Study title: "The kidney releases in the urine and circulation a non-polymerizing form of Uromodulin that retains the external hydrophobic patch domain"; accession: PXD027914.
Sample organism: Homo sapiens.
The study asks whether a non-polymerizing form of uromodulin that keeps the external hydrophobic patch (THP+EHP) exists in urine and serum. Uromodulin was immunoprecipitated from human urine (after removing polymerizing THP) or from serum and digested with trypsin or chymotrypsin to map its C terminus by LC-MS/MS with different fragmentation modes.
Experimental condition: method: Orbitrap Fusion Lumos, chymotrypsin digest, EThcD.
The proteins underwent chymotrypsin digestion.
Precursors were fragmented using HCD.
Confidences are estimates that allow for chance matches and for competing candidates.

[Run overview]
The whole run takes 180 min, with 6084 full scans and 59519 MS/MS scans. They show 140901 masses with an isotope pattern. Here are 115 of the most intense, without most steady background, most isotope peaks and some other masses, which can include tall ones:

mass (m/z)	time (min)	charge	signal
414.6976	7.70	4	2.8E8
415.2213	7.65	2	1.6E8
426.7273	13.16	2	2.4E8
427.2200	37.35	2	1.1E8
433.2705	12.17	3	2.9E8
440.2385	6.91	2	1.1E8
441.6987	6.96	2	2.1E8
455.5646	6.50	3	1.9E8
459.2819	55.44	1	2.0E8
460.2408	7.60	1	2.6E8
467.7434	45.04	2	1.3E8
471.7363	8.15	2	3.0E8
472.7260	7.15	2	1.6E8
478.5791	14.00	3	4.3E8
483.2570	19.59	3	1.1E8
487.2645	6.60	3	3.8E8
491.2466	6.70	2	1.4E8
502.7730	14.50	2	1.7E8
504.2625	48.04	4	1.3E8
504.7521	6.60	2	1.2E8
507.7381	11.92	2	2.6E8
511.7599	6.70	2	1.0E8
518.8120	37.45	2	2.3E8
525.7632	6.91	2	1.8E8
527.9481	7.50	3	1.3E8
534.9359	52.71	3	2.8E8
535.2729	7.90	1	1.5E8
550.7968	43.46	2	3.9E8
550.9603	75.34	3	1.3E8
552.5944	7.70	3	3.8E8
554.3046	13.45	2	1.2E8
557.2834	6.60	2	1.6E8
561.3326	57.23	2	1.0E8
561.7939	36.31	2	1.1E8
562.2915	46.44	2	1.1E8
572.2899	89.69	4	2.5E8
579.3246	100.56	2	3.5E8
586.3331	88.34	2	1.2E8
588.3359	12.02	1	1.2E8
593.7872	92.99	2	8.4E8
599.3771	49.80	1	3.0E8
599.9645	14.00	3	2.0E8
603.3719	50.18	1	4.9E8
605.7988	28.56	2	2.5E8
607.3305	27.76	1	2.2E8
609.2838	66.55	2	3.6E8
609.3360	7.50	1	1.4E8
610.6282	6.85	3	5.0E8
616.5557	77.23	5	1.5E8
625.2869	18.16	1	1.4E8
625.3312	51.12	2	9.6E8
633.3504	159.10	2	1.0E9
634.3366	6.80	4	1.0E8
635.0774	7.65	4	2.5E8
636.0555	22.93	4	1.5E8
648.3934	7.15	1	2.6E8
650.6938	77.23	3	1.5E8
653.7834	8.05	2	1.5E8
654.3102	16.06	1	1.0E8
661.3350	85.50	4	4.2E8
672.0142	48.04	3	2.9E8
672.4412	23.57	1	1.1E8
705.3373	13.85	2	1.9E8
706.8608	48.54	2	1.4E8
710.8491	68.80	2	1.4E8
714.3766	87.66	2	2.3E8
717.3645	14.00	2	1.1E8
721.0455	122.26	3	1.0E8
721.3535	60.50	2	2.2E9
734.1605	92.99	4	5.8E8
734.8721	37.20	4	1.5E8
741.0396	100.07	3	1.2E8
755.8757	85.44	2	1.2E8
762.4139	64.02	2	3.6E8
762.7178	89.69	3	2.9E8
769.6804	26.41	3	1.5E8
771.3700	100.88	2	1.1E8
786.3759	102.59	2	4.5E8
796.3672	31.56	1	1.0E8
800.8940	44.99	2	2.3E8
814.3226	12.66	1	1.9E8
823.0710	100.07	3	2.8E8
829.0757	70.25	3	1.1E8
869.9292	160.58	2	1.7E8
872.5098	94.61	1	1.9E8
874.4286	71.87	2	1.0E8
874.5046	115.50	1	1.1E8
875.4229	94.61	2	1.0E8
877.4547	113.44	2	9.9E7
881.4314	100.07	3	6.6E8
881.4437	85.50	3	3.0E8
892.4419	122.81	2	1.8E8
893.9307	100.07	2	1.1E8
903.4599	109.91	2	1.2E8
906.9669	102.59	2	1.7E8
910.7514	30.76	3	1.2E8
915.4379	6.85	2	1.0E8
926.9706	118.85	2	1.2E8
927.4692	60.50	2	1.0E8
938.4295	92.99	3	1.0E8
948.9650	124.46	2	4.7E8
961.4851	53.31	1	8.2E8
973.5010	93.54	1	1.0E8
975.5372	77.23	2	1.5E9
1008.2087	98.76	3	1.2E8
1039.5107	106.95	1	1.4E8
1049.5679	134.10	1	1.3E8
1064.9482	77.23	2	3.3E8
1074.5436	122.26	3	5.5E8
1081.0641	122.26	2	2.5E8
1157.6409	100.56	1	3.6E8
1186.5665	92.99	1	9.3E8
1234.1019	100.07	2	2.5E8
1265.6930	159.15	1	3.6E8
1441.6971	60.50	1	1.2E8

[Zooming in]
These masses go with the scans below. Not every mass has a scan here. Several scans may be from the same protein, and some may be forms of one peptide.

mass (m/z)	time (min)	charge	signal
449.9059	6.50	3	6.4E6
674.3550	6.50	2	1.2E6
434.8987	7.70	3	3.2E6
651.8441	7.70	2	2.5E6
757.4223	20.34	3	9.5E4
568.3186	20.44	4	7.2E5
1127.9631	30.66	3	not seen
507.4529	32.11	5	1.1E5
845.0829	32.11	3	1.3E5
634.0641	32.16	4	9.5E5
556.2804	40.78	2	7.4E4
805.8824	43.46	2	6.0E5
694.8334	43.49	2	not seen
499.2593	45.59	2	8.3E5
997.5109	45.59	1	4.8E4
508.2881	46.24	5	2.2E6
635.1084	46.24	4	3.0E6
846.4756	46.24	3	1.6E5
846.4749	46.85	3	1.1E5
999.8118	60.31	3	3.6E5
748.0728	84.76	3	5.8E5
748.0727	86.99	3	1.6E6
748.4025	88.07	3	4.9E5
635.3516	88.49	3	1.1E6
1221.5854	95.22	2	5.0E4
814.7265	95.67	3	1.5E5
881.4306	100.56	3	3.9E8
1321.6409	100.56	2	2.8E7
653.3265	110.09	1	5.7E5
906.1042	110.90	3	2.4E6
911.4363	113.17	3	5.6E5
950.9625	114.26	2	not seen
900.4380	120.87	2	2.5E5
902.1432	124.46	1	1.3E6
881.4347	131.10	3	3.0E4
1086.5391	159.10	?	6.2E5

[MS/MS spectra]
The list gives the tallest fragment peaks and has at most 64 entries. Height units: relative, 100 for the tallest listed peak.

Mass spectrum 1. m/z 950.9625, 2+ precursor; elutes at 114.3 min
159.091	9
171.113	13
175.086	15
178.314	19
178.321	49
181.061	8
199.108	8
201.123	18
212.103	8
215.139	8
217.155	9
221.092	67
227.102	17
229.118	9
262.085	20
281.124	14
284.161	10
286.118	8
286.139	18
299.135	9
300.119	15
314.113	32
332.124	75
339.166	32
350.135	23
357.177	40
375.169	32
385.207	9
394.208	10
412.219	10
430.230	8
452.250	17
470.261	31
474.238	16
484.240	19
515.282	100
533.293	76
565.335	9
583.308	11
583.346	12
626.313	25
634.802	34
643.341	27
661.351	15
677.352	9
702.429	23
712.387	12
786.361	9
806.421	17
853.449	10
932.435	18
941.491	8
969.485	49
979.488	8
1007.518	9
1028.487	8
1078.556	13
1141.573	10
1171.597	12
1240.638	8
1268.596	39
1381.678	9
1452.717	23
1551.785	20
Annotated peaks: imm W = 159.091, b(2) = 262.085, b(3) = 375.169, b(4) = 474.238, b(11)^2 = 634.802, b(7) = 806.421, y(8) = 932.435, a(8) = 941.491, b(8) = 969.485, b(11) = 1268.596, b(12) = 1381.678
Putative peptide: TC[Carbamidomethyl]LVKGFYPSDISVEW
Estimated confidence: 0.90

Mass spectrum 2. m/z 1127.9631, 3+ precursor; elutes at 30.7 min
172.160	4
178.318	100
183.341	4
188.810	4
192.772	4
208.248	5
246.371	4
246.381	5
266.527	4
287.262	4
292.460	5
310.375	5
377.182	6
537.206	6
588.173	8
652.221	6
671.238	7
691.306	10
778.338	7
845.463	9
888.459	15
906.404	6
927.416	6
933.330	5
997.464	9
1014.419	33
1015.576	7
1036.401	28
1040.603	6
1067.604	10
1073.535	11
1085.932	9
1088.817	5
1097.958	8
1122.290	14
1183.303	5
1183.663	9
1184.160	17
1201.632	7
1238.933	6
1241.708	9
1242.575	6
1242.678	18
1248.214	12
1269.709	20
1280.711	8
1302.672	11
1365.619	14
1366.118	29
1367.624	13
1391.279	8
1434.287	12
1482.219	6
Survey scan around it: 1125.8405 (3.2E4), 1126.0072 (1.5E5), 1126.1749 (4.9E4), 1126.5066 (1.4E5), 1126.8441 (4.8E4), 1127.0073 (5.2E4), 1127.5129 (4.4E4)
Annotated peaks: b(7) = 845.463, y(7) = 888.459, b(9) = 1015.576, b(19)^2 = 1040.603, y(9) = 1073.535, precursor-NH3^3 = 1122.290, b(11) = 1183.663, y(21)^2 = 1184.160, y(10) = 1201.632, b(12) = 1280.711, y(11) = 1302.672
Putative peptide: KC[Carbamidomethyl]KVSNKGLPAPIEKTISKTKGQPREPQVY
Estimated confidence: 0.90

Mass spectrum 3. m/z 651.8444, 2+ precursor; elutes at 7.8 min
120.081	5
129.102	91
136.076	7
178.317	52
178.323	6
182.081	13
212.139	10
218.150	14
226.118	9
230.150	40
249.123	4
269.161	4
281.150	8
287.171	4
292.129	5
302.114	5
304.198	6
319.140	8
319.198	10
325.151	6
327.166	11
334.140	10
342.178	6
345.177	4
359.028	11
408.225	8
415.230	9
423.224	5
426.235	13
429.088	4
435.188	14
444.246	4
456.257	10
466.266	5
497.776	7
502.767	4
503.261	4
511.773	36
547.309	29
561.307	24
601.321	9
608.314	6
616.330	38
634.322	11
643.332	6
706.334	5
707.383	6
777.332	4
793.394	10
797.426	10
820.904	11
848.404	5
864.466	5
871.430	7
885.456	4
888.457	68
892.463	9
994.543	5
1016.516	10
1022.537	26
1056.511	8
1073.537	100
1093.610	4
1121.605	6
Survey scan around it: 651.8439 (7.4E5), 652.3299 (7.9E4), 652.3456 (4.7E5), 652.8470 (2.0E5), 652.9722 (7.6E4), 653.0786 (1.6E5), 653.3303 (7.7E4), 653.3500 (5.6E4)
Annotated peaks: imm Y = 136.076, y(1) = 182.081, b(2)-H2O = 212.139, int QP = 226.118, b(2) = 230.150, b(3)-H2O = 269.161, y(2) = 281.150, b(3) = 287.171, b(4) = 415.230, b(9)-H2O^2 = 502.767, b(9)-NH3^2 = 503.261, b(9)^2 = 511.773, b(10)^2 = 561.307, y(10)^2 = 601.321, int PREPQ = 608.314, precursor-NH3^2 = 643.332, int PREPQV = 707.383, b(7) = 797.426, y(7)-NH3 = 871.430, y(7) = 888.457, a(9) = 994.543, y(8) = 1016.516, b(9) = 1022.537, y(9)-NH3 = 1056.511, y(9) = 1073.537, a(10) = 1093.610, b(10) = 1121.605
Putative peptide: TKGQPREPQVY
Estimated confidence: 0.99

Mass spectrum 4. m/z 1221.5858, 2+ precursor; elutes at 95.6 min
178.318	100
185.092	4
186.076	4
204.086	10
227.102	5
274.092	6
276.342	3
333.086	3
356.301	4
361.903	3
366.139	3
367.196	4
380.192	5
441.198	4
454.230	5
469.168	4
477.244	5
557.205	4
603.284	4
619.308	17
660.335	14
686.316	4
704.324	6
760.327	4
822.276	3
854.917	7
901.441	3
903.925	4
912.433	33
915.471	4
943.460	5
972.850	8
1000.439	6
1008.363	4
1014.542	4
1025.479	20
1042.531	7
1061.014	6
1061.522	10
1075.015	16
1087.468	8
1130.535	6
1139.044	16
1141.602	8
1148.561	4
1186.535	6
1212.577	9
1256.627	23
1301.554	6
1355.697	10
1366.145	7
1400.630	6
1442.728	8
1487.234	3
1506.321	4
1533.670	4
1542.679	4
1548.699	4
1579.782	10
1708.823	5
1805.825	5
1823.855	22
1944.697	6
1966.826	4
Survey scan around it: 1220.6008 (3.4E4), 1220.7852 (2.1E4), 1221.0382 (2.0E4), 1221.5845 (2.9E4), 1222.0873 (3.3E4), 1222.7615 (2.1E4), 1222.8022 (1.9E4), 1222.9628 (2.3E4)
Annotated peaks: int PE = 227.102, int DPEV = 441.198, int PEVQ = 454.230, int SHED = 469.168, y(5) = 619.308, int PEVTC[Carbamidomethyl]V = 686.316, b(15)^2 = 854.917, b(16)-NH3^2 = 903.925, b(16)^2 = 912.433, a(8) = 915.471, b(8) = 943.460, y(8) = 1000.439, a(9) = 1014.542, b(18)^2 = 1025.479, b(9) = 1042.531, b(19)^2 = 1075.015, y(9) = 1087.468, b(20)-NH3^2 = 1130.535, b(20)^2 = 1139.044, b(10) = 1141.602, y(10) = 1186.535, precursor-H2O^2 = 1212.577, b(11) = 1256.627, y(11) = 1301.554, b(12) = 1355.697, y(12) = 1400.630, b(13) = 1442.728, b(14) = 1579.782, b(15) = 1708.823, b(16) = 1823.855
Putative peptide: RTPEVTC[Carbamidomethyl]VVVDVSHEDPEVQF
Estimated confidence: 0.99

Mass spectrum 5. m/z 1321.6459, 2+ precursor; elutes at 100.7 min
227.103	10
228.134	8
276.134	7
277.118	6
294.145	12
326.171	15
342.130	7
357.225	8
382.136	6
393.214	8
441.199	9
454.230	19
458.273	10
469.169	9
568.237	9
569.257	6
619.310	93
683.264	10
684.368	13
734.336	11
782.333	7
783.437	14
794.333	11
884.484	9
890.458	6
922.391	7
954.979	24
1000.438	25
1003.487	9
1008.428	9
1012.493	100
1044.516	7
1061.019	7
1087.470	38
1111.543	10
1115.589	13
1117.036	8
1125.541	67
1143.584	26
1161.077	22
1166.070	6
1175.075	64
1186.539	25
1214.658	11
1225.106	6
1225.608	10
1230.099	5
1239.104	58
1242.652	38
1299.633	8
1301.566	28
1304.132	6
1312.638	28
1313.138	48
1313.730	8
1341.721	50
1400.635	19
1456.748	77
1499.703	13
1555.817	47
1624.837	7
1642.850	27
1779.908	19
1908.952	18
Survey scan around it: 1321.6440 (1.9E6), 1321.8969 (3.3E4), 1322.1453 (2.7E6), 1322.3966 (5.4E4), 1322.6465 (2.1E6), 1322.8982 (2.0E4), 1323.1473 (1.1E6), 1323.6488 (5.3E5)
Relative to scan 4, this peptide measures about 200.12 Da heavier. Recurring here: scan 4's y(5), y(8), y(9), y(10), y(11) and y(12). Shifted by that mass: scan 4's b(8) to 1143.584 (b(10) here), b(9) to 1242.652 (b(11) here), b(10) to 1341.721 (b(12) here), b(11) to 1456.748 (b(13) here), b(12) to 1555.817 (b(14) here).
Annotated peaks: int PE = 227.103, int VQ = 228.134, y(2)-H2O = 276.134, y(2)-NH3 = 277.118, y(2) = 294.145, int PEV = 326.171, int EDP = 342.130, b(3) = 357.225, int HED = 382.136, y(3) = 393.214, int DPEV = 441.199, int PEVQ = 454.230, b(4) = 458.273, int SHED = 469.169, y(5) = 619.310, b(6) = 684.368, y(6) = 734.336, b(7) = 783.437, b(8) = 884.484, b(16)^2 = 890.458, b(17)^2 = 954.979, y(8) = 1000.438, b(18)-H2O^2 = 1003.487, b(18)^2 = 1012.493, b(9) = 1044.516, b(19)^2 = 1061.019, y(9) = 1087.470, a(10) = 1115.589, b(20)-NH3^2 = 1117.036, b(20)^2 = 1125.541, b(10) = 1143.584, b(21)-H2O^2 = 1166.070, b(21)^2 = 1175.075, y(10) = 1186.539, a(11) = 1214.658, b(22)-H2O^2 = 1230.099, b(22)^2 = 1239.104, b(11) = 1242.652, y(11) = 1301.566, precursor-H2O^2 = 1312.638, precursor-NH3^2 = 1313.138, a(12) = 1313.730, b(12) = 1341.721, y(12) = 1400.635, b(13) = 1456.748, y(13) = 1499.703, b(14) = 1555.817, b(15)-H2O = 1624.837, b(15) = 1642.850, b(16) = 1779.908, b(17) = 1908.952
Putative peptide: ISRTPEVTC[Carbamidomethyl]VVVDVSHEDPEVQF
Estimated confidence: 0.99

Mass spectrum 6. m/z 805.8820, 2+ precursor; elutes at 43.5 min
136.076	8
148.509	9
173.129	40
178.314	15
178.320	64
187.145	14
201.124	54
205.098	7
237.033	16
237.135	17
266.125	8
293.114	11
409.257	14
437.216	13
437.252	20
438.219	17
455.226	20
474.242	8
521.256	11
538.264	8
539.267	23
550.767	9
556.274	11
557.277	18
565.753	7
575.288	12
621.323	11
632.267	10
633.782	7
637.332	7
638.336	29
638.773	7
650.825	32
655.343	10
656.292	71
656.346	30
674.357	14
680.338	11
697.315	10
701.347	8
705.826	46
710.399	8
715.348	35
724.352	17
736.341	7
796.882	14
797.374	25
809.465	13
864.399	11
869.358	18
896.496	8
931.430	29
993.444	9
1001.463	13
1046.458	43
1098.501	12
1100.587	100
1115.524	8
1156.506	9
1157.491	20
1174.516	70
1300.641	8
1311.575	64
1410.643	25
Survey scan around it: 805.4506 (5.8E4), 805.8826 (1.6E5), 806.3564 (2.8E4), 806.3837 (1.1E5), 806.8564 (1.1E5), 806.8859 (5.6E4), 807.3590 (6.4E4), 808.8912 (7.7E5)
Annotated peaks: -
Putative peptide: no reliable match

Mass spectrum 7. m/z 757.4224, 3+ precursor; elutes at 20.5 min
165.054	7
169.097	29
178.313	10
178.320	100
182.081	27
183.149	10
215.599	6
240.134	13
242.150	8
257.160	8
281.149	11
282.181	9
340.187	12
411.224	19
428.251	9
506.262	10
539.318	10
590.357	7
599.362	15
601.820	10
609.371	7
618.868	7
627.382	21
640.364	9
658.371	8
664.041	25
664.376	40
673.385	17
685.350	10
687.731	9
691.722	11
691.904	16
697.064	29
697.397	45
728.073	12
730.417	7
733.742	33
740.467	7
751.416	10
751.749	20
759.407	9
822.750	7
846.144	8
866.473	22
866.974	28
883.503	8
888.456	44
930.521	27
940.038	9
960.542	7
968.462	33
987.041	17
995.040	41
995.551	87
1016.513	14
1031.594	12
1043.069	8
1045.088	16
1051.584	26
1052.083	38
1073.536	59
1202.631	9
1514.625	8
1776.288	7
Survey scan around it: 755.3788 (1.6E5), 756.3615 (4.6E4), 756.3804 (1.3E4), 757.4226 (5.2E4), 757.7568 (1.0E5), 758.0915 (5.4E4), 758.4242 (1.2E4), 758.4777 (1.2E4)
Compared with scan 3, the neutral mass is about 967.57 Da heavier. Recurring here: that scan's y(1), y(2), y(7), y(8) and y(9). Moved by the same mass, divided by the ion's charge: scan 3's b(9)^2 to 995.551 (b(18)^2 here), b(10)^2 to 1045.088 (b(19)^2 here).
Annotated peaks: b(2) = 169.097, y(1) = 182.081, y(2) = 281.149, b(3) = 282.181, int PIE = 340.187, b(4) = 411.224, y(4) = 506.262, b(5) = 539.318, b(11)-H2O^2 = 590.357, b(11)^2 = 599.362, b(12)-H2O^2 = 618.868, b(6) = 640.364, b(13)^2 = 691.904, y(19)^3 = 733.742, precursor-H2O^3 = 751.416, precursor-NH3^3 = 751.749, y(13)^2 = 759.407, y(15)^2 = 866.473, y(15)^2 M+1 = 866.974, y(7) = 888.456, y(16)^2 = 930.521, b(18)-NH3^2 = 987.041, y(17)^2 = 995.040, b(18)^2 = 995.551, y(8) = 1016.513, y(18)-NH3^2 = 1043.069, b(19)^2 = 1045.088, y(18)^2 = 1051.584, y(18)^2 M+1 = 1052.083, y(9) = 1073.536
Putative peptide: APIEKTISKTKGQPREPQVY
Estimated confidence: 0.99

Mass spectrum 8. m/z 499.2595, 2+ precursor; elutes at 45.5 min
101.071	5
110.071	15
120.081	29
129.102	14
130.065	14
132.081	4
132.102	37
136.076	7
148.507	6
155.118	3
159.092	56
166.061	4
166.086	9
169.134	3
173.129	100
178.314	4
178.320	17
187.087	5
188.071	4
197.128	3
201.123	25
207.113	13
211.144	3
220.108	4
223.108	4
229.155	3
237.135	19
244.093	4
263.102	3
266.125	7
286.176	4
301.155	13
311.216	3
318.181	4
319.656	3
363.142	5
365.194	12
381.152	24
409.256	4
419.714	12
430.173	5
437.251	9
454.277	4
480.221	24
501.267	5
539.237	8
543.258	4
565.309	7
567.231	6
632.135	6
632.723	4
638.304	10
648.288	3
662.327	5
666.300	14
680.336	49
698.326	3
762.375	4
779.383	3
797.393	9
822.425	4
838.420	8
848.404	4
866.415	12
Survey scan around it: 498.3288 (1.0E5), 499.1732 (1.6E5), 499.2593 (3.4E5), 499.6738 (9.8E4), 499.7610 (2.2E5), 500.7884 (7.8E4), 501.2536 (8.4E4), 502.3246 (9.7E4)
Annotated peaks: imm Q = 101.071, imm H = 110.071, y(1) = 132.102, imm W = 159.092, a(2) = 173.129, b(2) = 201.123, int VH = 237.135, int QD = 244.093, int HQ = 266.125, y(2) = 318.181, int VHQ = 365.194, int HQD = 381.152, a(4) = 409.256, int QDW = 430.173, b(4) = 437.251, int VHQD = 480.221, y(4)-H2O = 543.258, b(5) = 565.309, int HQDW = 567.231, b(6)-H2O = 662.327, b(6) = 680.336, y(5) = 698.326, y(6)-H2O = 779.383, y(6) = 797.393, a(7) = 838.420, b(7)-H2O = 848.404, b(7) = 866.415
Putative peptide: TVVHQDWL
Estimated confidence: 0.98

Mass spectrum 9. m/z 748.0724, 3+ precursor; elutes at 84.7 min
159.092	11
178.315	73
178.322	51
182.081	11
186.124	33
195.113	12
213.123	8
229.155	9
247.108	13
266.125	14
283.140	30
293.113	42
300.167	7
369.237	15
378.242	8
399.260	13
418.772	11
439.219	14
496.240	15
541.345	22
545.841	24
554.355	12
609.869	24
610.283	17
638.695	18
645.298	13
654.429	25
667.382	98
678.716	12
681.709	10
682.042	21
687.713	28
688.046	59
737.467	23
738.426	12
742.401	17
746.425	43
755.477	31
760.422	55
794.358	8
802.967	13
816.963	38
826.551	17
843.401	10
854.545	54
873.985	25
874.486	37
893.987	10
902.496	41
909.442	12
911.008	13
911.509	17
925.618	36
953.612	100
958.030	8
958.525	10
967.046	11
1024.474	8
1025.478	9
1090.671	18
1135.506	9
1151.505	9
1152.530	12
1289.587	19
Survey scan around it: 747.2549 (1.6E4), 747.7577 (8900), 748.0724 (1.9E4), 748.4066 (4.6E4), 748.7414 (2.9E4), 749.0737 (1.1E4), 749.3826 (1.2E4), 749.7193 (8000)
Annotated peaks: imm W = 159.092, y(1) = 182.081, int GK = 186.124, int HQ = 266.125, y(2)-H2O = 293.113, int NGK = 300.167, b(7)-H2O^2 = 369.237, b(7)^2 = 378.242, int VSVL = 399.260, b(8)-H2O^2 = 418.772, y(3) = 439.219, y(4) = 496.240, b(5) = 541.345, b(10)^2 = 545.841, b(11)^2 = 609.869, y(5) = 610.283, y(10)^2 = 645.298, b(6) = 654.429, b(12)^2 = 667.382, b(7)-H2O = 737.467, precursor-NH3^3 = 742.401, b(7) = 755.477, b(13)^2 = 760.422, b(14)^2 = 816.963, a(8) = 826.551, b(8) = 854.545, b(15)^2 = 873.985, b(15)^2 M+1 = 874.486, b(16)-NH3^2 = 893.987, b(16)^2 = 902.496, y(7) = 909.442, a(9) = 925.618, b(9) = 953.612, b(17)-NH3^2 = 958.030, b(17)-NH3^2 M+1 = 958.525, y(8) = 1024.474, y(8) M+1 = 1025.478, b(10) = 1090.671, y(9)-NH3 = 1135.506, y(9) = 1152.530, y(10) = 1289.587
Putative peptide: RVVSVLTVVHQDWLNGKEY
Estimated confidence: 0.99

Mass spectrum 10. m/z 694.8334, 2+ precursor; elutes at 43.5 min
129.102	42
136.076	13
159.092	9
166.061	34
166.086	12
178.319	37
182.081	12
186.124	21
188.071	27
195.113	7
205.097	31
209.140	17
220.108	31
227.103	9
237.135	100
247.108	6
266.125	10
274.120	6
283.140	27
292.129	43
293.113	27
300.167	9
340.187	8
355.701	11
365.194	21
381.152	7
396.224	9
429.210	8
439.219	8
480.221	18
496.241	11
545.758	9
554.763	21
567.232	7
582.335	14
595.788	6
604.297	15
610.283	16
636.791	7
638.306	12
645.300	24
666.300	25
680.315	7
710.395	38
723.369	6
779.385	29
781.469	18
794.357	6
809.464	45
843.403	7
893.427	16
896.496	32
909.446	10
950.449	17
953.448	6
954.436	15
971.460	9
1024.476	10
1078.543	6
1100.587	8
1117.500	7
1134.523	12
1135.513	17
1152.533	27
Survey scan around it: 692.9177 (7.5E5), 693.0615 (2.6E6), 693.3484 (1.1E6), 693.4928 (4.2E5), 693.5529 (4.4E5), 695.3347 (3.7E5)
Against scan 9, this peptide measures about 853.54 Da lighter. Recurring here: that scan's y(1), y(3), y(4), y(5), y(7), y(8), y(9) and y(10)^2. Shifted by that mass: scan 9's b(10) to 237.135 (b(2) here).
Annotated peaks: imm Y = 136.076, imm W = 159.092, y(1) = 182.081, int GK = 186.124, a(2) = 209.140, b(2) = 237.135, int HQ = 266.125, y(2)-H2O = 293.113, int NGK = 300.167, b(3) = 365.194, int HQD = 381.152, int NGKE = 429.210, y(3) = 439.219, b(4) = 480.221, y(4) = 496.241, int HQDW = 567.232, b(10)-NH3^2 = 595.788, b(10)^2 = 604.297, y(5) = 610.283, y(10)-NH3^2 = 636.791, a(5) = 638.306, y(10)^2 = 645.300, b(5) = 666.300, y(6) = 723.369, b(6) = 779.385, b(7) = 893.427, y(7) = 909.446, b(8) = 950.449, y(8) = 1024.476, b(9) = 1078.543, y(9)-H2O = 1134.523, y(9)-NH3 = 1135.513, y(9) = 1152.533
Putative peptide: VHQDWLNGKEY
Estimated confidence: 0.99

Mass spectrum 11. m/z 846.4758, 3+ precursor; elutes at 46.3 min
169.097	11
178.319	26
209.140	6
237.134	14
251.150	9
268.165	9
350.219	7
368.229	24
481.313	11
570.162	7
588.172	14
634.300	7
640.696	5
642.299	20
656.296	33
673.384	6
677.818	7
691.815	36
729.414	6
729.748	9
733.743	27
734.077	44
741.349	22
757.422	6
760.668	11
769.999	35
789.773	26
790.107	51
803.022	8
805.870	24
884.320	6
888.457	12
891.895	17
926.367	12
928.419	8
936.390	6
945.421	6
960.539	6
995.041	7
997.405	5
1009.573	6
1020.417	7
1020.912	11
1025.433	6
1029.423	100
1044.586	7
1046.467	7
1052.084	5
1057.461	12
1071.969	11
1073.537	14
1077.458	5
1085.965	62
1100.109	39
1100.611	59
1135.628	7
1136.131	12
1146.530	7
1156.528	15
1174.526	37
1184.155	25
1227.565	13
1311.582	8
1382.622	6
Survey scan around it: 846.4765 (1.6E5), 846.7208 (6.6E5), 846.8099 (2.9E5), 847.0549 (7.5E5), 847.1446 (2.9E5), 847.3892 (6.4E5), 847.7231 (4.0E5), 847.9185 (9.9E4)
Compared with scan 7, the neutral mass is about 267.16 Da heavier. The peaks in common include that scan's y(7), y(9) and y(17)^2.
Annotated peaks: b(3) = 268.165, y(20)^3 = 757.422, y(21)^3 = 789.773, y(21)^3 M+1 = 790.107, y(7) = 888.457, y(17)^2 = 995.041, y(9) = 1073.537, y(19)^2 = 1100.109, y(19)^2 M+1 = 1100.611, y(20)^2 = 1135.628, y(20)^2 M+1 = 1136.131, y(21)^2 = 1184.155
Putative peptide: GLPAPIEKTISKTKGQPREPQVY
Estimated confidence: 0.90

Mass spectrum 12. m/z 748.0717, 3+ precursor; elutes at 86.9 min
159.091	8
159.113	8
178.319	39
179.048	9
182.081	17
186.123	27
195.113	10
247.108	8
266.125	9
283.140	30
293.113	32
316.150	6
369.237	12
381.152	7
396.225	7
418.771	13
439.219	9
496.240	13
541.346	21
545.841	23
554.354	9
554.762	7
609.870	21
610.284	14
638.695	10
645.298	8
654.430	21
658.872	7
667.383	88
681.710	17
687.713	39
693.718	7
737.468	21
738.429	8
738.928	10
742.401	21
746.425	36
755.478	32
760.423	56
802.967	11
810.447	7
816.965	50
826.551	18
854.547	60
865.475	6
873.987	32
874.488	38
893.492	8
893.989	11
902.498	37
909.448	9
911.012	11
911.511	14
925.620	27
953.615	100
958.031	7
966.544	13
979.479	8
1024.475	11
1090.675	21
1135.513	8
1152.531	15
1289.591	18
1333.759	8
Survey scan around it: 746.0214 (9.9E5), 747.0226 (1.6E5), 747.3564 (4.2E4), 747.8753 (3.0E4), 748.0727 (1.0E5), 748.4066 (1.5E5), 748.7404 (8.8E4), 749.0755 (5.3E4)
Same precursor as scan 9, but 2 min later. Recurring here: scan 9's y(3), y(4), y(5), y(7), y(8), y(9), y(10) and y(10)^2.
Annotated peaks: imm W = 159.091, y(1) = 182.081, int GK = 186.123, int HQ = 266.125, y(2)-H2O = 293.113, b(7)-H2O^2 = 369.237, int HQD = 381.152, b(8)-H2O^2 = 418.771, y(3) = 439.219, y(4) = 496.240, b(5) = 541.346, b(10)^2 = 545.841, b(11)^2 = 609.870, y(5) = 610.284, y(10)^2 = 645.298, b(6) = 654.430, b(12)-NH3^2 = 658.872, b(12)^2 = 667.383, b(7)-H2O = 737.468, precursor-NH3^3 = 742.401, b(7) = 755.478, b(13)^2 = 760.423, b(14)^2 = 816.965, a(8) = 826.551, b(8) = 854.547, b(15)-NH3^2 = 865.475, b(15)^2 = 873.987, b(15)^2 M+1 = 874.488, b(16)-H2O^2 = 893.492, b(16)-NH3^2 = 893.989, b(16)^2 = 902.498, y(7) = 909.448, a(9) = 925.620, b(9) = 953.615, b(17)-NH3^2 = 958.031, b(17)^2 = 966.544, y(8) = 1024.475, b(10) = 1090.675, y(9)-NH3 = 1135.513, y(9) = 1152.531, y(10) = 1289.591, b(12) = 1333.759
Putative peptide: RVVSVLTVVHQDWLNGKEY
Estimated confidence: 0.99

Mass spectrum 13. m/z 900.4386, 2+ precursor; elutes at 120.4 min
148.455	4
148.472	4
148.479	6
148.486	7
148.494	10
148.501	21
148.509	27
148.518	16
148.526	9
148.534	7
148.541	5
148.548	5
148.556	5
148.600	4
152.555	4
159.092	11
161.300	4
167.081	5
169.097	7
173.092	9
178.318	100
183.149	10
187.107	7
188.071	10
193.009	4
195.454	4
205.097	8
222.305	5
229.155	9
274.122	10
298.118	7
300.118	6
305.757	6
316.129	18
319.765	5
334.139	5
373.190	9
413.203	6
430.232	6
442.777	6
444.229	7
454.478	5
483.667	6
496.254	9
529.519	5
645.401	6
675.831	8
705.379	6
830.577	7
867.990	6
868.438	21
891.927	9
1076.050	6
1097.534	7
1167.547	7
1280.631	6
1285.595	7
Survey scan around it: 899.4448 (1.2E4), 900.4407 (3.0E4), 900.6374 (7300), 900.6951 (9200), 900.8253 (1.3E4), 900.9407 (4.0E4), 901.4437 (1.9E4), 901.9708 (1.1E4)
Relative to scan 1, the neutral mass is about 101.05 Da lighter. Shifted by that mass: scan 1's b(3) to 274.122 (b(2) here), b(4) to 373.190 (b(3) here), b(7) to 705.379 (b(6) here), b(8) to 868.438 (b(7) here), b(11) to 1167.547 (b(10) here).
Annotated peaks: imm W = 159.092, y(1) = 205.097, b(2) = 274.122, int PSD = 300.118, y(2)-H2O = 316.129, y(2) = 334.139, b(3) = 373.190, int PSDI = 413.203, int KGFY = 496.254, b(6) = 705.379, b(7) = 868.438, precursor-NH3^2 = 891.927, b(10) = 1167.547, b(11) = 1280.631
Putative peptide: C[Carbamidomethyl]LVKGFYPSDISVEW
Estimated confidence: 0.99

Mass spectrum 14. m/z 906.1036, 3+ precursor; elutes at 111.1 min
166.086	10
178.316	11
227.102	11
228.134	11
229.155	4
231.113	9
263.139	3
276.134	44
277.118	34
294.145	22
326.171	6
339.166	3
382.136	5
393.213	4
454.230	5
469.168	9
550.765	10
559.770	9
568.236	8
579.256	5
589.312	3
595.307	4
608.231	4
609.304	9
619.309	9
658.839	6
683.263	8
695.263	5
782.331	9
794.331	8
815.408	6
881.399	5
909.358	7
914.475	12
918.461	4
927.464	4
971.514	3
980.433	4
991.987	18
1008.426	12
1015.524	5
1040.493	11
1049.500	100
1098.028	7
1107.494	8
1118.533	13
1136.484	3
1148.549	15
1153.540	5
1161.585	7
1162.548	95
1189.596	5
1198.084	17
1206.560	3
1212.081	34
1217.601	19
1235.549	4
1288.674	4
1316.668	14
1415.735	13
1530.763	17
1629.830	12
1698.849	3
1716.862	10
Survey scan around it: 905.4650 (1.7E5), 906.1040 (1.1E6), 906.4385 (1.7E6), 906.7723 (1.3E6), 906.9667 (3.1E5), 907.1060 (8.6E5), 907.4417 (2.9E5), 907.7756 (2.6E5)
Relative to scan 5, the neutral mass is about 74.01 Da heavier. Recurring here: that scan's y(2), y(3) and y(5). Shifted by that mass: that scan's b(9) to 1118.533 (b(10) here), b(10) to 1217.601 (b(11) here), b(11) to 1316.668 (b(12) here), b(12) to 1415.735 (b(13) here), b(13) to 1530.763 (b(14) here).
Annotated peaks: y(1) = 166.086, int PE = 227.102, int VQ = 228.134, y(2)-H2O = 276.134, y(2)-NH3 = 277.118, y(2) = 294.145, int PEV = 326.171, int HED = 382.136, y(3) = 393.213, int PEVQ = 454.230, int SHED = 469.168, b(10)-H2O^2 = 550.765, b(10)^2 = 559.770, b(5) = 589.312, b(11)^2 = 609.304, y(5) = 619.309, b(12)^2 = 658.839, b(7) = 815.408, b(8) = 914.475, b(17)-H2O^2 = 918.461, b(17)^2 = 927.464, b(18)^2 = 991.987, b(9) = 1015.524, b(19)-H2O^2 = 1040.493, b(19)^2 = 1049.500, b(20)^2 = 1098.028, b(10) = 1118.533, b(21)-H2O^2 = 1153.540, b(21)^2 = 1162.548, b(22)^2 = 1212.081, b(11) = 1217.601, a(12) = 1288.674, b(12) = 1316.668, b(13) = 1415.735, b(14) = 1530.763, b(15) = 1629.830, b(16)-H2O = 1698.849, b(16) = 1716.862
Putative peptide: MISRTPEVTCVVVDVSHEDPEVQF
Estimated confidence: 0.99

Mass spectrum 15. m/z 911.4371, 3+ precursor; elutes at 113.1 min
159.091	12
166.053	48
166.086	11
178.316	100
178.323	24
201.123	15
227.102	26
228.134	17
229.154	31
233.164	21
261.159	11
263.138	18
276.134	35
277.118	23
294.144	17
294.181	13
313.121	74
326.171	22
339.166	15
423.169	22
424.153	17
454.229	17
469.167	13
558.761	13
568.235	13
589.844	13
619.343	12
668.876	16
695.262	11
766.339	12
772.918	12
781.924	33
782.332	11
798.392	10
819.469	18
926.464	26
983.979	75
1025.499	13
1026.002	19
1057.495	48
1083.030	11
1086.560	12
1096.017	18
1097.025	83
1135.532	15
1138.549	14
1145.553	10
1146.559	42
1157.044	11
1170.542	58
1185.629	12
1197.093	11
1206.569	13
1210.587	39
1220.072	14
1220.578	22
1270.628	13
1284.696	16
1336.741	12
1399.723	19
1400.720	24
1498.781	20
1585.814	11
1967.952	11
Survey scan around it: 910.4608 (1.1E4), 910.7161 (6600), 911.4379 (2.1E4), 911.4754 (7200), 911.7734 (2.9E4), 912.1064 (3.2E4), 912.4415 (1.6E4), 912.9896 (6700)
Against scan 14, the neutral mass is about 16.00 Da heavier. Shared peaks include scan 14's y(1) and y(2). Moved by the same mass, divided by the ion's charge: that scan's b(19)^2 to 1057.495, b(21)^2 to 1170.542, b(22)^2 to 1220.072.
Annotated peaks: y(1) = 166.086, y(2)-H2O = 276.134, y(2)-NH3 = 277.118, y(2) = 294.144, b(10)-H2O^2 = 558.761, b(17)-H2O^2 = 926.464, b(19)^2 = 1057.495, b(20)-H2O^2 = 1097.025, b(21)^2 = 1170.542, b(22)^2 = 1220.072, b(22)^2 M+1 = 1220.578
Putative peptide: M[Oxidation]ISRTPEVTCVVVDVSHEDPEVQF
Estimated confidence: 0.60

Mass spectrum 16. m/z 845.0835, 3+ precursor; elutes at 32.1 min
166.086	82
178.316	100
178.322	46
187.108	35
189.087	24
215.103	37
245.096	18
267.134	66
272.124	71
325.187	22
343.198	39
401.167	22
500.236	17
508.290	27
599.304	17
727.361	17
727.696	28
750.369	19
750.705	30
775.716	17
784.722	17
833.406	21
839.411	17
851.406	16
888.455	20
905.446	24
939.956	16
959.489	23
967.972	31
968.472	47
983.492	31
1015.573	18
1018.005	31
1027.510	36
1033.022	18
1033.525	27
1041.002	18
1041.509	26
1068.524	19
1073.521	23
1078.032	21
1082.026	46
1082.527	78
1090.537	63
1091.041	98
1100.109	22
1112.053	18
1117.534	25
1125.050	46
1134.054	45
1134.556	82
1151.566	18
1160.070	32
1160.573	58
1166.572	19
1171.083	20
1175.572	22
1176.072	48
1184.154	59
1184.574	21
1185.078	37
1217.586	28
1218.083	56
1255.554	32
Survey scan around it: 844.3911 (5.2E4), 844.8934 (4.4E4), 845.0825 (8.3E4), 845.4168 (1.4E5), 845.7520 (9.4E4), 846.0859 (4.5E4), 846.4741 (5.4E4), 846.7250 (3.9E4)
Annotated peaks: y(1) = 166.086, a(2) = 187.108, b(2) = 215.103, y(2) = 267.134, b(3) = 272.124, int DGVE = 401.167, b(5) = 500.236, b(6) = 599.304, y(14)-H2O^2 = 833.406, precursor-NH3^3 = 839.411, b(17)^2 = 959.489, y(16)^2 = 967.972, y(16)^2 M+1 = 968.472, b(18)^2 = 1033.022, b(18)^2 M+1 = 1033.525, y(18)-NH3^2 = 1073.521, y(18)^2 = 1082.026, y(18)^2 M+1 = 1082.527, b(19)^2 = 1090.537, b(19)^2 M+1 = 1091.041, b(20)-H2O^2 = 1125.050, b(20)^2 = 1134.054, b(20)^2 M+1 = 1134.556, y(20)-NH3^2 = 1151.566, y(20)^2 = 1160.070, y(20)^2 M+1 = 1160.573, b(21)-H2O^2 = 1175.572, b(21)-NH3^2 = 1176.072, b(21)^2 = 1184.574, b(21)^2 M+1 = 1185.078, y(21)^2 = 1217.586, y(21)^2 M+1 = 1218.083, y(10) = 1255.554
Putative peptide: VDGVEVHNAKTKPREEQFN[Deamidated]STF
Estimated confidence: 0.90

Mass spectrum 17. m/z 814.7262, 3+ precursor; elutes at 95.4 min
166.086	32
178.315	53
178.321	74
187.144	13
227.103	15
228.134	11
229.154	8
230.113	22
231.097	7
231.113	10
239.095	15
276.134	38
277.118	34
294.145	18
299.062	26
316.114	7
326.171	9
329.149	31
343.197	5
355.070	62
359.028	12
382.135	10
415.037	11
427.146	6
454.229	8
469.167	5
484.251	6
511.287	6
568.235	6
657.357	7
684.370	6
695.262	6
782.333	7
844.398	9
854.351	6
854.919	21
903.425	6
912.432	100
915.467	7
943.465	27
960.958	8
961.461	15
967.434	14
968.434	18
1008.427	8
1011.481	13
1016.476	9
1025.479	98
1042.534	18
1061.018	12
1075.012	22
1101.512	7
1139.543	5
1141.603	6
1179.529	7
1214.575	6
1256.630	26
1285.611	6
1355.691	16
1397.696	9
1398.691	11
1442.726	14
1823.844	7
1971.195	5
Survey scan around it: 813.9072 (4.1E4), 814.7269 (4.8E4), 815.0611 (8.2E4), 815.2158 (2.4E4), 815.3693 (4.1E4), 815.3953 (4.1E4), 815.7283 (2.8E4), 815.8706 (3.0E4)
The same neutral mass as scan 4, at another charge and at about the same time. Shared peaks include scan 4's b(11), b(12), b(13), b(15)^2, b(16), b(16)^2, b(18)^2 and b(19)^2.
Annotated peaks: y(1) = 166.086, int PE = 227.103, int VQ = 228.134, y(2)-H2O = 276.134, y(2)-NH3 = 277.118, y(2) = 294.145, int PEV = 326.171, int HED = 382.135, int PEVQ = 454.229, int SHED = 469.167, b(4) = 484.251, b(6) = 684.370, b(7) = 844.398, b(15)^2 = 854.919, b(16)-H2O^2 = 903.425, b(16)^2 = 912.432, a(8) = 915.467, b(8) = 943.465, b(17)^2 = 960.958, b(17)^2 M+1 = 961.461, b(18)-H2O^2 = 1016.476, b(18)^2 = 1025.479, b(9) = 1042.534, b(19)^2 = 1075.012, b(10) = 1141.603, b(11) = 1256.630, b(12) = 1355.691, b(13) = 1442.726, b(16) = 1823.844
Putative peptide: RTPEVTC[Carbamidomethyl]VVVDVSHEDPEVQF
Estimated confidence: 0.99

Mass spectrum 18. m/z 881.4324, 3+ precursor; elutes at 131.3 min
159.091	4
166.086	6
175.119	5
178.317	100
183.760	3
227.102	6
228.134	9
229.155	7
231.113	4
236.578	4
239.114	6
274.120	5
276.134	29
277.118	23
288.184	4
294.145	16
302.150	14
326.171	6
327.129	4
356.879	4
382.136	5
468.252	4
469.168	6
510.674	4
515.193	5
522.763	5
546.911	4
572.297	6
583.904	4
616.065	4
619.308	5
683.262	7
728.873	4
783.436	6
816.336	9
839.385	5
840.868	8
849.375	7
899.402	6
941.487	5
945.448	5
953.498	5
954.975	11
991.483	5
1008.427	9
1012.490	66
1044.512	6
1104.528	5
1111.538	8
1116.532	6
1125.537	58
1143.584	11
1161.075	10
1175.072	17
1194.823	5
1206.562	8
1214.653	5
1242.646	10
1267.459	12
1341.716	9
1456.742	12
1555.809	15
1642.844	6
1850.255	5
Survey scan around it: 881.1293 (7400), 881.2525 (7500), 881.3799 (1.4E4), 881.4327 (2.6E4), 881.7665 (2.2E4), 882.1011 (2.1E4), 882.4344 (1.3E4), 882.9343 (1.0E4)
The same neutral mass as scan 5, in a different charge state, but 31 min later. Shared peaks include that scan's b(14), b(15), b(17)^2, b(18)^2, b(20)^2, b(21)^2, y(2) and y(5).
Annotated peaks: y(1) = 166.086, int PE = 227.102, int VQ = 228.134, y(2)-H2O = 276.134, y(2)-NH3 = 277.118, y(2) = 294.145, int PEV = 326.171, int HED = 382.136, int SHED = 469.168, b(9)^2 = 522.763, b(10)^2 = 572.297, y(5) = 619.308, b(13)^2 = 728.873, b(7) = 783.436, b(17)^2 = 954.975, b(18)^2 = 1012.490, b(9) = 1044.512, b(20)-H2O^2 = 1116.532, b(20)^2 = 1125.537, b(10) = 1143.584, b(21)^2 = 1175.072, a(11) = 1214.653, b(11) = 1242.646, b(12) = 1341.716, b(13) = 1456.742, b(14) = 1555.809, b(15) = 1642.844
Putative peptide: ISRTPEVTC[Carbamidomethyl]VVVDVSHEDPEVQF
Estimated confidence: 0.99

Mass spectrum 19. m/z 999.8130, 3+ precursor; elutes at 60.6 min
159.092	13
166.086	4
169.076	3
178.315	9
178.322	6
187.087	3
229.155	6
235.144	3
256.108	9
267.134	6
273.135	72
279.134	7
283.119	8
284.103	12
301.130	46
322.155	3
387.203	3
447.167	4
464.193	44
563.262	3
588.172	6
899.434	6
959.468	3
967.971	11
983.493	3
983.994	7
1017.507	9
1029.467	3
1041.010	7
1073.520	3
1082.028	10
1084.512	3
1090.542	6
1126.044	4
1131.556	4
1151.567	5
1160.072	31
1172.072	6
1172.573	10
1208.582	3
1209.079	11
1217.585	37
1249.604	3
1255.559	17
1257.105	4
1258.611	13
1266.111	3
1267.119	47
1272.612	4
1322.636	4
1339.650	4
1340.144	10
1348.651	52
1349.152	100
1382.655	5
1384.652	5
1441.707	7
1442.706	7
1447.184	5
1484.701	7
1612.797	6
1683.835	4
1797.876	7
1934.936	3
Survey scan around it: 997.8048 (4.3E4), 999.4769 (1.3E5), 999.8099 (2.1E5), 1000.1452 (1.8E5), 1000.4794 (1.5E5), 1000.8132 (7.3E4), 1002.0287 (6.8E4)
Annotated peaks: imm W = 159.092, y(1) = 166.086, y(2) = 267.134, a(2) = 273.135, b(2)-H2O = 283.119, b(2)-NH3 = 284.103, b(2) = 301.130, b(3)-NH3 = 447.167, b(3) = 464.193, b(4) = 563.262, y(15)^2 = 899.434, y(16)^2 = 967.971, y(17)^2 = 1017.507, y(18)-NH3^2 = 1073.520, y(18)^2 = 1082.028, y(19)^2 = 1131.556, y(20)-NH3^2 = 1151.567, y(20)^2 = 1160.072, y(21)-H2O^2 = 1208.582, y(21)-NH3^2 = 1209.079, y(21)^2 = 1217.585, y(10) = 1255.559, y(22)-NH3^2 = 1258.611, y(22)^2 = 1267.119, y(23)-H2O^2 = 1339.650, y(23)-NH3^2 = 1340.144, y(23)^2 = 1348.651, y(23)^2 M+1 = 1349.152, y(12) = 1484.701, y(13) = 1612.797, y(14) = 1683.835, y(15) = 1797.876, y(16) = 1934.936
Putative peptide: NWYVDGVEVHNAKTKPREEQFN[Deamidated]STF selected as M+1
Estimated confidence: 0.70
Could also be: NWYVDGVEVHNAKTKPREEQ[Deamidated]FNSTF selected as M+1 (confidence 0.20)

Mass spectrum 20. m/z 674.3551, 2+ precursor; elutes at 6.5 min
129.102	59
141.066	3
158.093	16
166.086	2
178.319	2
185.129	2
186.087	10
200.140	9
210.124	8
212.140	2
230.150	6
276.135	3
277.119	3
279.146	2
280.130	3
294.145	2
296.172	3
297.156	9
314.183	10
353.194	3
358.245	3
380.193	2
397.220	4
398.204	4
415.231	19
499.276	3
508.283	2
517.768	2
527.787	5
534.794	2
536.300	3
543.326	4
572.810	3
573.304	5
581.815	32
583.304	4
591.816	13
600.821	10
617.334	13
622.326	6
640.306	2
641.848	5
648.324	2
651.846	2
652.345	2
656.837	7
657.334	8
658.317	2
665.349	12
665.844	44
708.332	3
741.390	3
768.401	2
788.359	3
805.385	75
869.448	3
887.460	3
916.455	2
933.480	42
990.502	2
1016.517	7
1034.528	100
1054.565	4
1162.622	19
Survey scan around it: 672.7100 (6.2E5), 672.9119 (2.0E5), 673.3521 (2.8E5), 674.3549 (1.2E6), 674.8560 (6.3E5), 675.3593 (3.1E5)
Annotated peaks: a(2) = 158.093, y(1) = 166.086, b(2) = 186.087, int AK = 200.140, int KT-H2O = 212.140, int KT = 230.150, y(2)-H2O = 276.135, y(2)-NH3 = 277.119, y(2) = 294.145, b(3)-H2O = 296.172, b(3)-NH3 = 297.156, b(3) = 314.183, int KTK = 358.245, b(4)-H2O = 397.220, b(4)-NH3 = 398.204, b(4) = 415.231, y(8)^2 = 517.768, b(9)^2 = 527.787, b(5) = 543.326, y(9)-H2O^2 = 572.810, y(9)-NH3^2 = 573.304, y(9)^2 = 581.815, b(10)-NH3^2 = 583.304, b(10)^2 = 591.816, y(10)^2 = 617.334, int PREEQ = 640.306, precursor-H2O^2 = 665.349, precursor-NH3^2 = 665.844, y(5) = 708.332, y(6)-NH3 = 788.359, y(6) = 805.385, y(7)-NH3 = 916.455, y(7) = 933.480, y(8)-H2O = 1016.517, y(8) = 1034.528, b(9) = 1054.565, y(9) = 1162.622
Putative peptide: NAKTKPREEQF
Estimated confidence: 0.99

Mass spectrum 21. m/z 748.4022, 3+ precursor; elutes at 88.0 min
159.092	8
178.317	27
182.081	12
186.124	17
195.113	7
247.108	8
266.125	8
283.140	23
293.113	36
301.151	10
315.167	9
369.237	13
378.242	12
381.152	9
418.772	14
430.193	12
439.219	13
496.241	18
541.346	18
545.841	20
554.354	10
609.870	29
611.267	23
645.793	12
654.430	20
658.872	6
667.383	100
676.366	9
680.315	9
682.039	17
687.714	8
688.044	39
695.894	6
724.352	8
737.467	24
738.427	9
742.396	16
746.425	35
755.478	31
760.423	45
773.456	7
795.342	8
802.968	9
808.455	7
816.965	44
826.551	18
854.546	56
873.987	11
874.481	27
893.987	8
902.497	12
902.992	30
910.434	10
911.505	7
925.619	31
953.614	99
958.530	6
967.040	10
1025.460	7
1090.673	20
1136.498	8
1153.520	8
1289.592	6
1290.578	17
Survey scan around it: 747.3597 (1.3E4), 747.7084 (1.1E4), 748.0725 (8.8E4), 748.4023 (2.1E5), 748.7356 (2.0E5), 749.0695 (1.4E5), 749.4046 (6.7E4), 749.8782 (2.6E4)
Relative to scan 9, this peptide measures about 0.99 Da heavier. Shared peaks include that scan's b(10)^2, b(11)^2, b(12)^2, b(13)^2, b(14)^2, y(1), y(3) and y(4). Shifted by that mass, divided by the ion's charge: scan 9's b(15)^2 to 874.481, b(16)^2 to 902.992, y(5) to 611.267, y(7) to 910.434, y(8) to 1025.460.
Annotated peaks: imm W = 159.092, y(1) = 182.081, int GK = 186.124, int HQ = 266.125, y(2)-H2O = 293.113, int N[Deamidated]GK = 301.151, int GKE = 315.167, b(7)-H2O^2 = 369.237, b(7)^2 = 378.242, int HQD = 381.152, b(8)-H2O^2 = 418.772, int N[Deamidated]GKE = 430.193, y(3) = 439.219, y(4) = 496.241, b(5) = 541.346, b(10)^2 = 545.841, b(11)^2 = 609.870, y(5) = 611.267, y(10)^2 = 645.793, b(6) = 654.430, b(12)-NH3^2 = 658.872, b(12)^2 = 667.383, y(6) = 724.352, b(7)-H2O = 737.467, precursor-H2O^3 = 742.396, b(7) = 755.478, b(13)^2 = 760.423, b(14)-NH3^2 = 808.455, b(14)^2 = 816.965, a(8) = 826.551, b(8) = 854.546, b(15)^2 = 874.481, b(16)-H2O^2 = 893.987, b(16)^2 = 902.992, y(7) = 910.434, a(9) = 925.619, b(9) = 953.614, b(17)-NH3^2 = 958.530, b(17)^2 = 967.040, y(8) = 1025.460, b(10) = 1090.673, y(9)-NH3 = 1136.498, y(9) = 1153.520, y(10) = 1290.578
Putative peptide: RVVSVLTVVHQDWLN[Deamidated]GKEY
Estimated confidence: 0.99

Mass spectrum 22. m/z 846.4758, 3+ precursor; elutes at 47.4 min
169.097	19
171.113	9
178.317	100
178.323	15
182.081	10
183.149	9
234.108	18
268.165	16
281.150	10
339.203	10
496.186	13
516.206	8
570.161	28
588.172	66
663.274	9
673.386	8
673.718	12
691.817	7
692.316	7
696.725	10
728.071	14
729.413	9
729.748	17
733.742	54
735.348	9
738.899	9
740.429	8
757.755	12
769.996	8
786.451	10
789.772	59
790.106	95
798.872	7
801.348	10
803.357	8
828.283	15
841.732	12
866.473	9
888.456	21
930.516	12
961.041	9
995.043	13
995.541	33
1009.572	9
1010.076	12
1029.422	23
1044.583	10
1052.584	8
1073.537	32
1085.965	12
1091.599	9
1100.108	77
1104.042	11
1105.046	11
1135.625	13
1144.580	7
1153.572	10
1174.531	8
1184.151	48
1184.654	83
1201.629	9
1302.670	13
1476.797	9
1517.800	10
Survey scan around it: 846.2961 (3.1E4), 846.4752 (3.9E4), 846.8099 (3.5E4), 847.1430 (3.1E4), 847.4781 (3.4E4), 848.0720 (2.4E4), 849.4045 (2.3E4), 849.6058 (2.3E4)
Same precursor as scan 11. Recurring here: scan 11's b(3), y(7), y(9), y(17)^2, y(19)^2, y(20)^2, y(21)^2 and y(21)^3.
Annotated peaks: b(2) = 171.113, y(1) = 182.081, b(3) = 268.165, y(2) = 281.150, b(4) = 339.203, y(21)^3 = 789.772, y(21)^3 M+1 = 790.106, y(15)^2 = 866.473, y(7) = 888.456, y(16)^2 = 930.516, y(17)^2 = 995.043, y(9) = 1073.537, y(19)-NH3^2 = 1091.599, y(19)^2 = 1100.108, y(20)^2 = 1135.625, y(21)^2 = 1184.151, y(21)^2 M+1 = 1184.654, y(10) = 1201.629, y(11) = 1302.670, y(13) = 1517.800
Putative peptide: GLPAPIEKTISKTKGQPREPQVY
Estimated confidence: 0.99

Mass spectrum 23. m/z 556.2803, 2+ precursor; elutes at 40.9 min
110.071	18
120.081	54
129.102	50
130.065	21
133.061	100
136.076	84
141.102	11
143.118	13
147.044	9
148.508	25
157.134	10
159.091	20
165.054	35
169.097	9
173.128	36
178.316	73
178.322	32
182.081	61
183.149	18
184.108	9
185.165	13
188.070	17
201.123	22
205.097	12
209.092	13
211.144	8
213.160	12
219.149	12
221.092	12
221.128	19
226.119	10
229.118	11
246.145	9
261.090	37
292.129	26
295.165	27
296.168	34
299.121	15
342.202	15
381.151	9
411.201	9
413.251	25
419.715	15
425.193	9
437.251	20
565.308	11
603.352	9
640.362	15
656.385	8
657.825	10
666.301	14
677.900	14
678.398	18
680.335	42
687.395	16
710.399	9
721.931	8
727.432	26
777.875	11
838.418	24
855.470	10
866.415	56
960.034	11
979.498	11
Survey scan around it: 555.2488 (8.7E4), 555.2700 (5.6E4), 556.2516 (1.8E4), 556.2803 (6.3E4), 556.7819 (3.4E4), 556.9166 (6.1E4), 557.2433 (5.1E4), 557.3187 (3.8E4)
Relative to scan 8, this peptide measures about 114.04 Da heavier. The peaks in common include that scan's b(2), b(4), b(5), b(6) and b(7). Shifted by that mass: that scan's y(1) to 246.145 (y(2) here).
Annotated peaks: imm H = 110.071, y(1) = 133.061, imm W = 159.091, a(2) = 173.128, b(2) = 201.123, y(2)-NH3 = 229.118, y(2) = 246.145, int HQD = 381.151, b(4) = 437.251, b(5) = 565.308, b(6) = 680.335, a(7) = 838.418, b(7) = 866.415, b(8) = 979.498
Putative peptide: TVVHQDWLN
Estimated confidence: 0.99

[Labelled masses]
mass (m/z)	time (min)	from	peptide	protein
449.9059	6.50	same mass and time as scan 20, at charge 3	NAKTKPREEQF	IGHG2 (or a close relative)
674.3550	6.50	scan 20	NAKTKPREEQF	IGHG2 (or a close relative)
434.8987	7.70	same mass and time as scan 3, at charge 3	TKGQPREPQVY	IGHG2 (or a close relative)
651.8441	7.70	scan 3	TKGQPREPQVY	IGHG2 (or a close relative)
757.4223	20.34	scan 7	APIEKTISKTKGQPREPQVY	IGHG2 (or a close relative)
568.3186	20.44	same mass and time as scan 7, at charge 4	APIEKTISKTKGQPREPQVY	IGHG2 (or a close relative)
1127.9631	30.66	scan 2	KC[Carbamidomethyl]KVSNKGLPAPIEKTISKTKGQPREPQVY	IGHG2
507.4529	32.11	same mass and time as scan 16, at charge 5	VDGVEVHNAKTKPREEQFN[Deamidated]STF	IGHG2
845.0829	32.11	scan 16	VDGVEVHNAKTKPREEQFN[Deamidated]STF	IGHG2
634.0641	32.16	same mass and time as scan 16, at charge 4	VDGVEVHNAKTKPREEQFN[Deamidated]STF	IGHG2
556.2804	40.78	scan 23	TVVHQDWLN	IGHG2
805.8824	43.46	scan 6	unknown	-
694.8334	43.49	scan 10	VHQDWLNGKEY	IGHG2
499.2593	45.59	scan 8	TVVHQDWL	IGHG2
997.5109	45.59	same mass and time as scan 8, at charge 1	TVVHQDWL	IGHG2
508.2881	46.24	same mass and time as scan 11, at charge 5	GLPAPIEKTISKTKGQPREPQVY	IGHG2
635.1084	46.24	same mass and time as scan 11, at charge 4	GLPAPIEKTISKTKGQPREPQVY	IGHG2
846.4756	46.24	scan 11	GLPAPIEKTISKTKGQPREPQVY	IGHG2
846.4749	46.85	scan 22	GLPAPIEKTISKTKGQPREPQVY	IGHG2
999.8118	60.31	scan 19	NWYVDGVEVHNAKTKPREEQFN[Deamidated]STF selected as M+1 (uncertain)	IGHG2
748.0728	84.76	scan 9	RVVSVLTVVHQDWLNGKEY	IGHG2
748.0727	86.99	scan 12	RVVSVLTVVHQDWLNGKEY	IGHG2
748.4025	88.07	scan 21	RVVSVLTVVHQDWLN[Deamidated]GKEY	IGHG2
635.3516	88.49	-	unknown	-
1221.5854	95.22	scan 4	RTPEVTC[Carbamidomethyl]VVVDVSHEDPEVQF	IGHG2 (or a close relative)
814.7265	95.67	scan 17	RTPEVTC[Carbamidomethyl]VVVDVSHEDPEVQF	IGHG2 (or a close relative)
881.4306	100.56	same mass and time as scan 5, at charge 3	ISRTPEVTC[Carbamidomethyl]VVVDVSHEDPEVQF	IGHG2 (or a close relative)
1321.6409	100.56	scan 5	ISRTPEVTC[Carbamidomethyl]VVVDVSHEDPEVQF	IGHG2 (or a close relative)
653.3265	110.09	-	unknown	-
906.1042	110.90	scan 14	MISRTPEVTCVVVDVSHEDPEVQF	IGHG2 (or a close relative)
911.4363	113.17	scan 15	M[Oxidation]ISRTPEVTCVVVDVSHEDPEVQF (uncertain)	IGHG2 (or a close relative), if the peptide is right
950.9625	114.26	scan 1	TC[Carbamidomethyl]LVKGFYPSDISVEW	IGHG2
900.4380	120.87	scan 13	C[Carbamidomethyl]LVKGFYPSDISVEW	IGHG2
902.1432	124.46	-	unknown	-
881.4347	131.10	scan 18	ISRTPEVTC[Carbamidomethyl]VVVDVSHEDPEVQF	IGHG2 (or a close relative)
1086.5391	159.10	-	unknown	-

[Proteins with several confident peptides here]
- Scans 1, 2, 3, 4, 5, 7, 8, 9, 10, 11, 12, 13, 14, 16, 17, 18, 19, 20, 21, 22 and 23: 16 peptides of Immunoglobulin heavy constant gamma 2 (IGHG2, P01859). These scans cover residues 131-228 and 245-260 of its 395 residues. 6 of the peptides could also come from a close relative. Scan 15 may belong here too.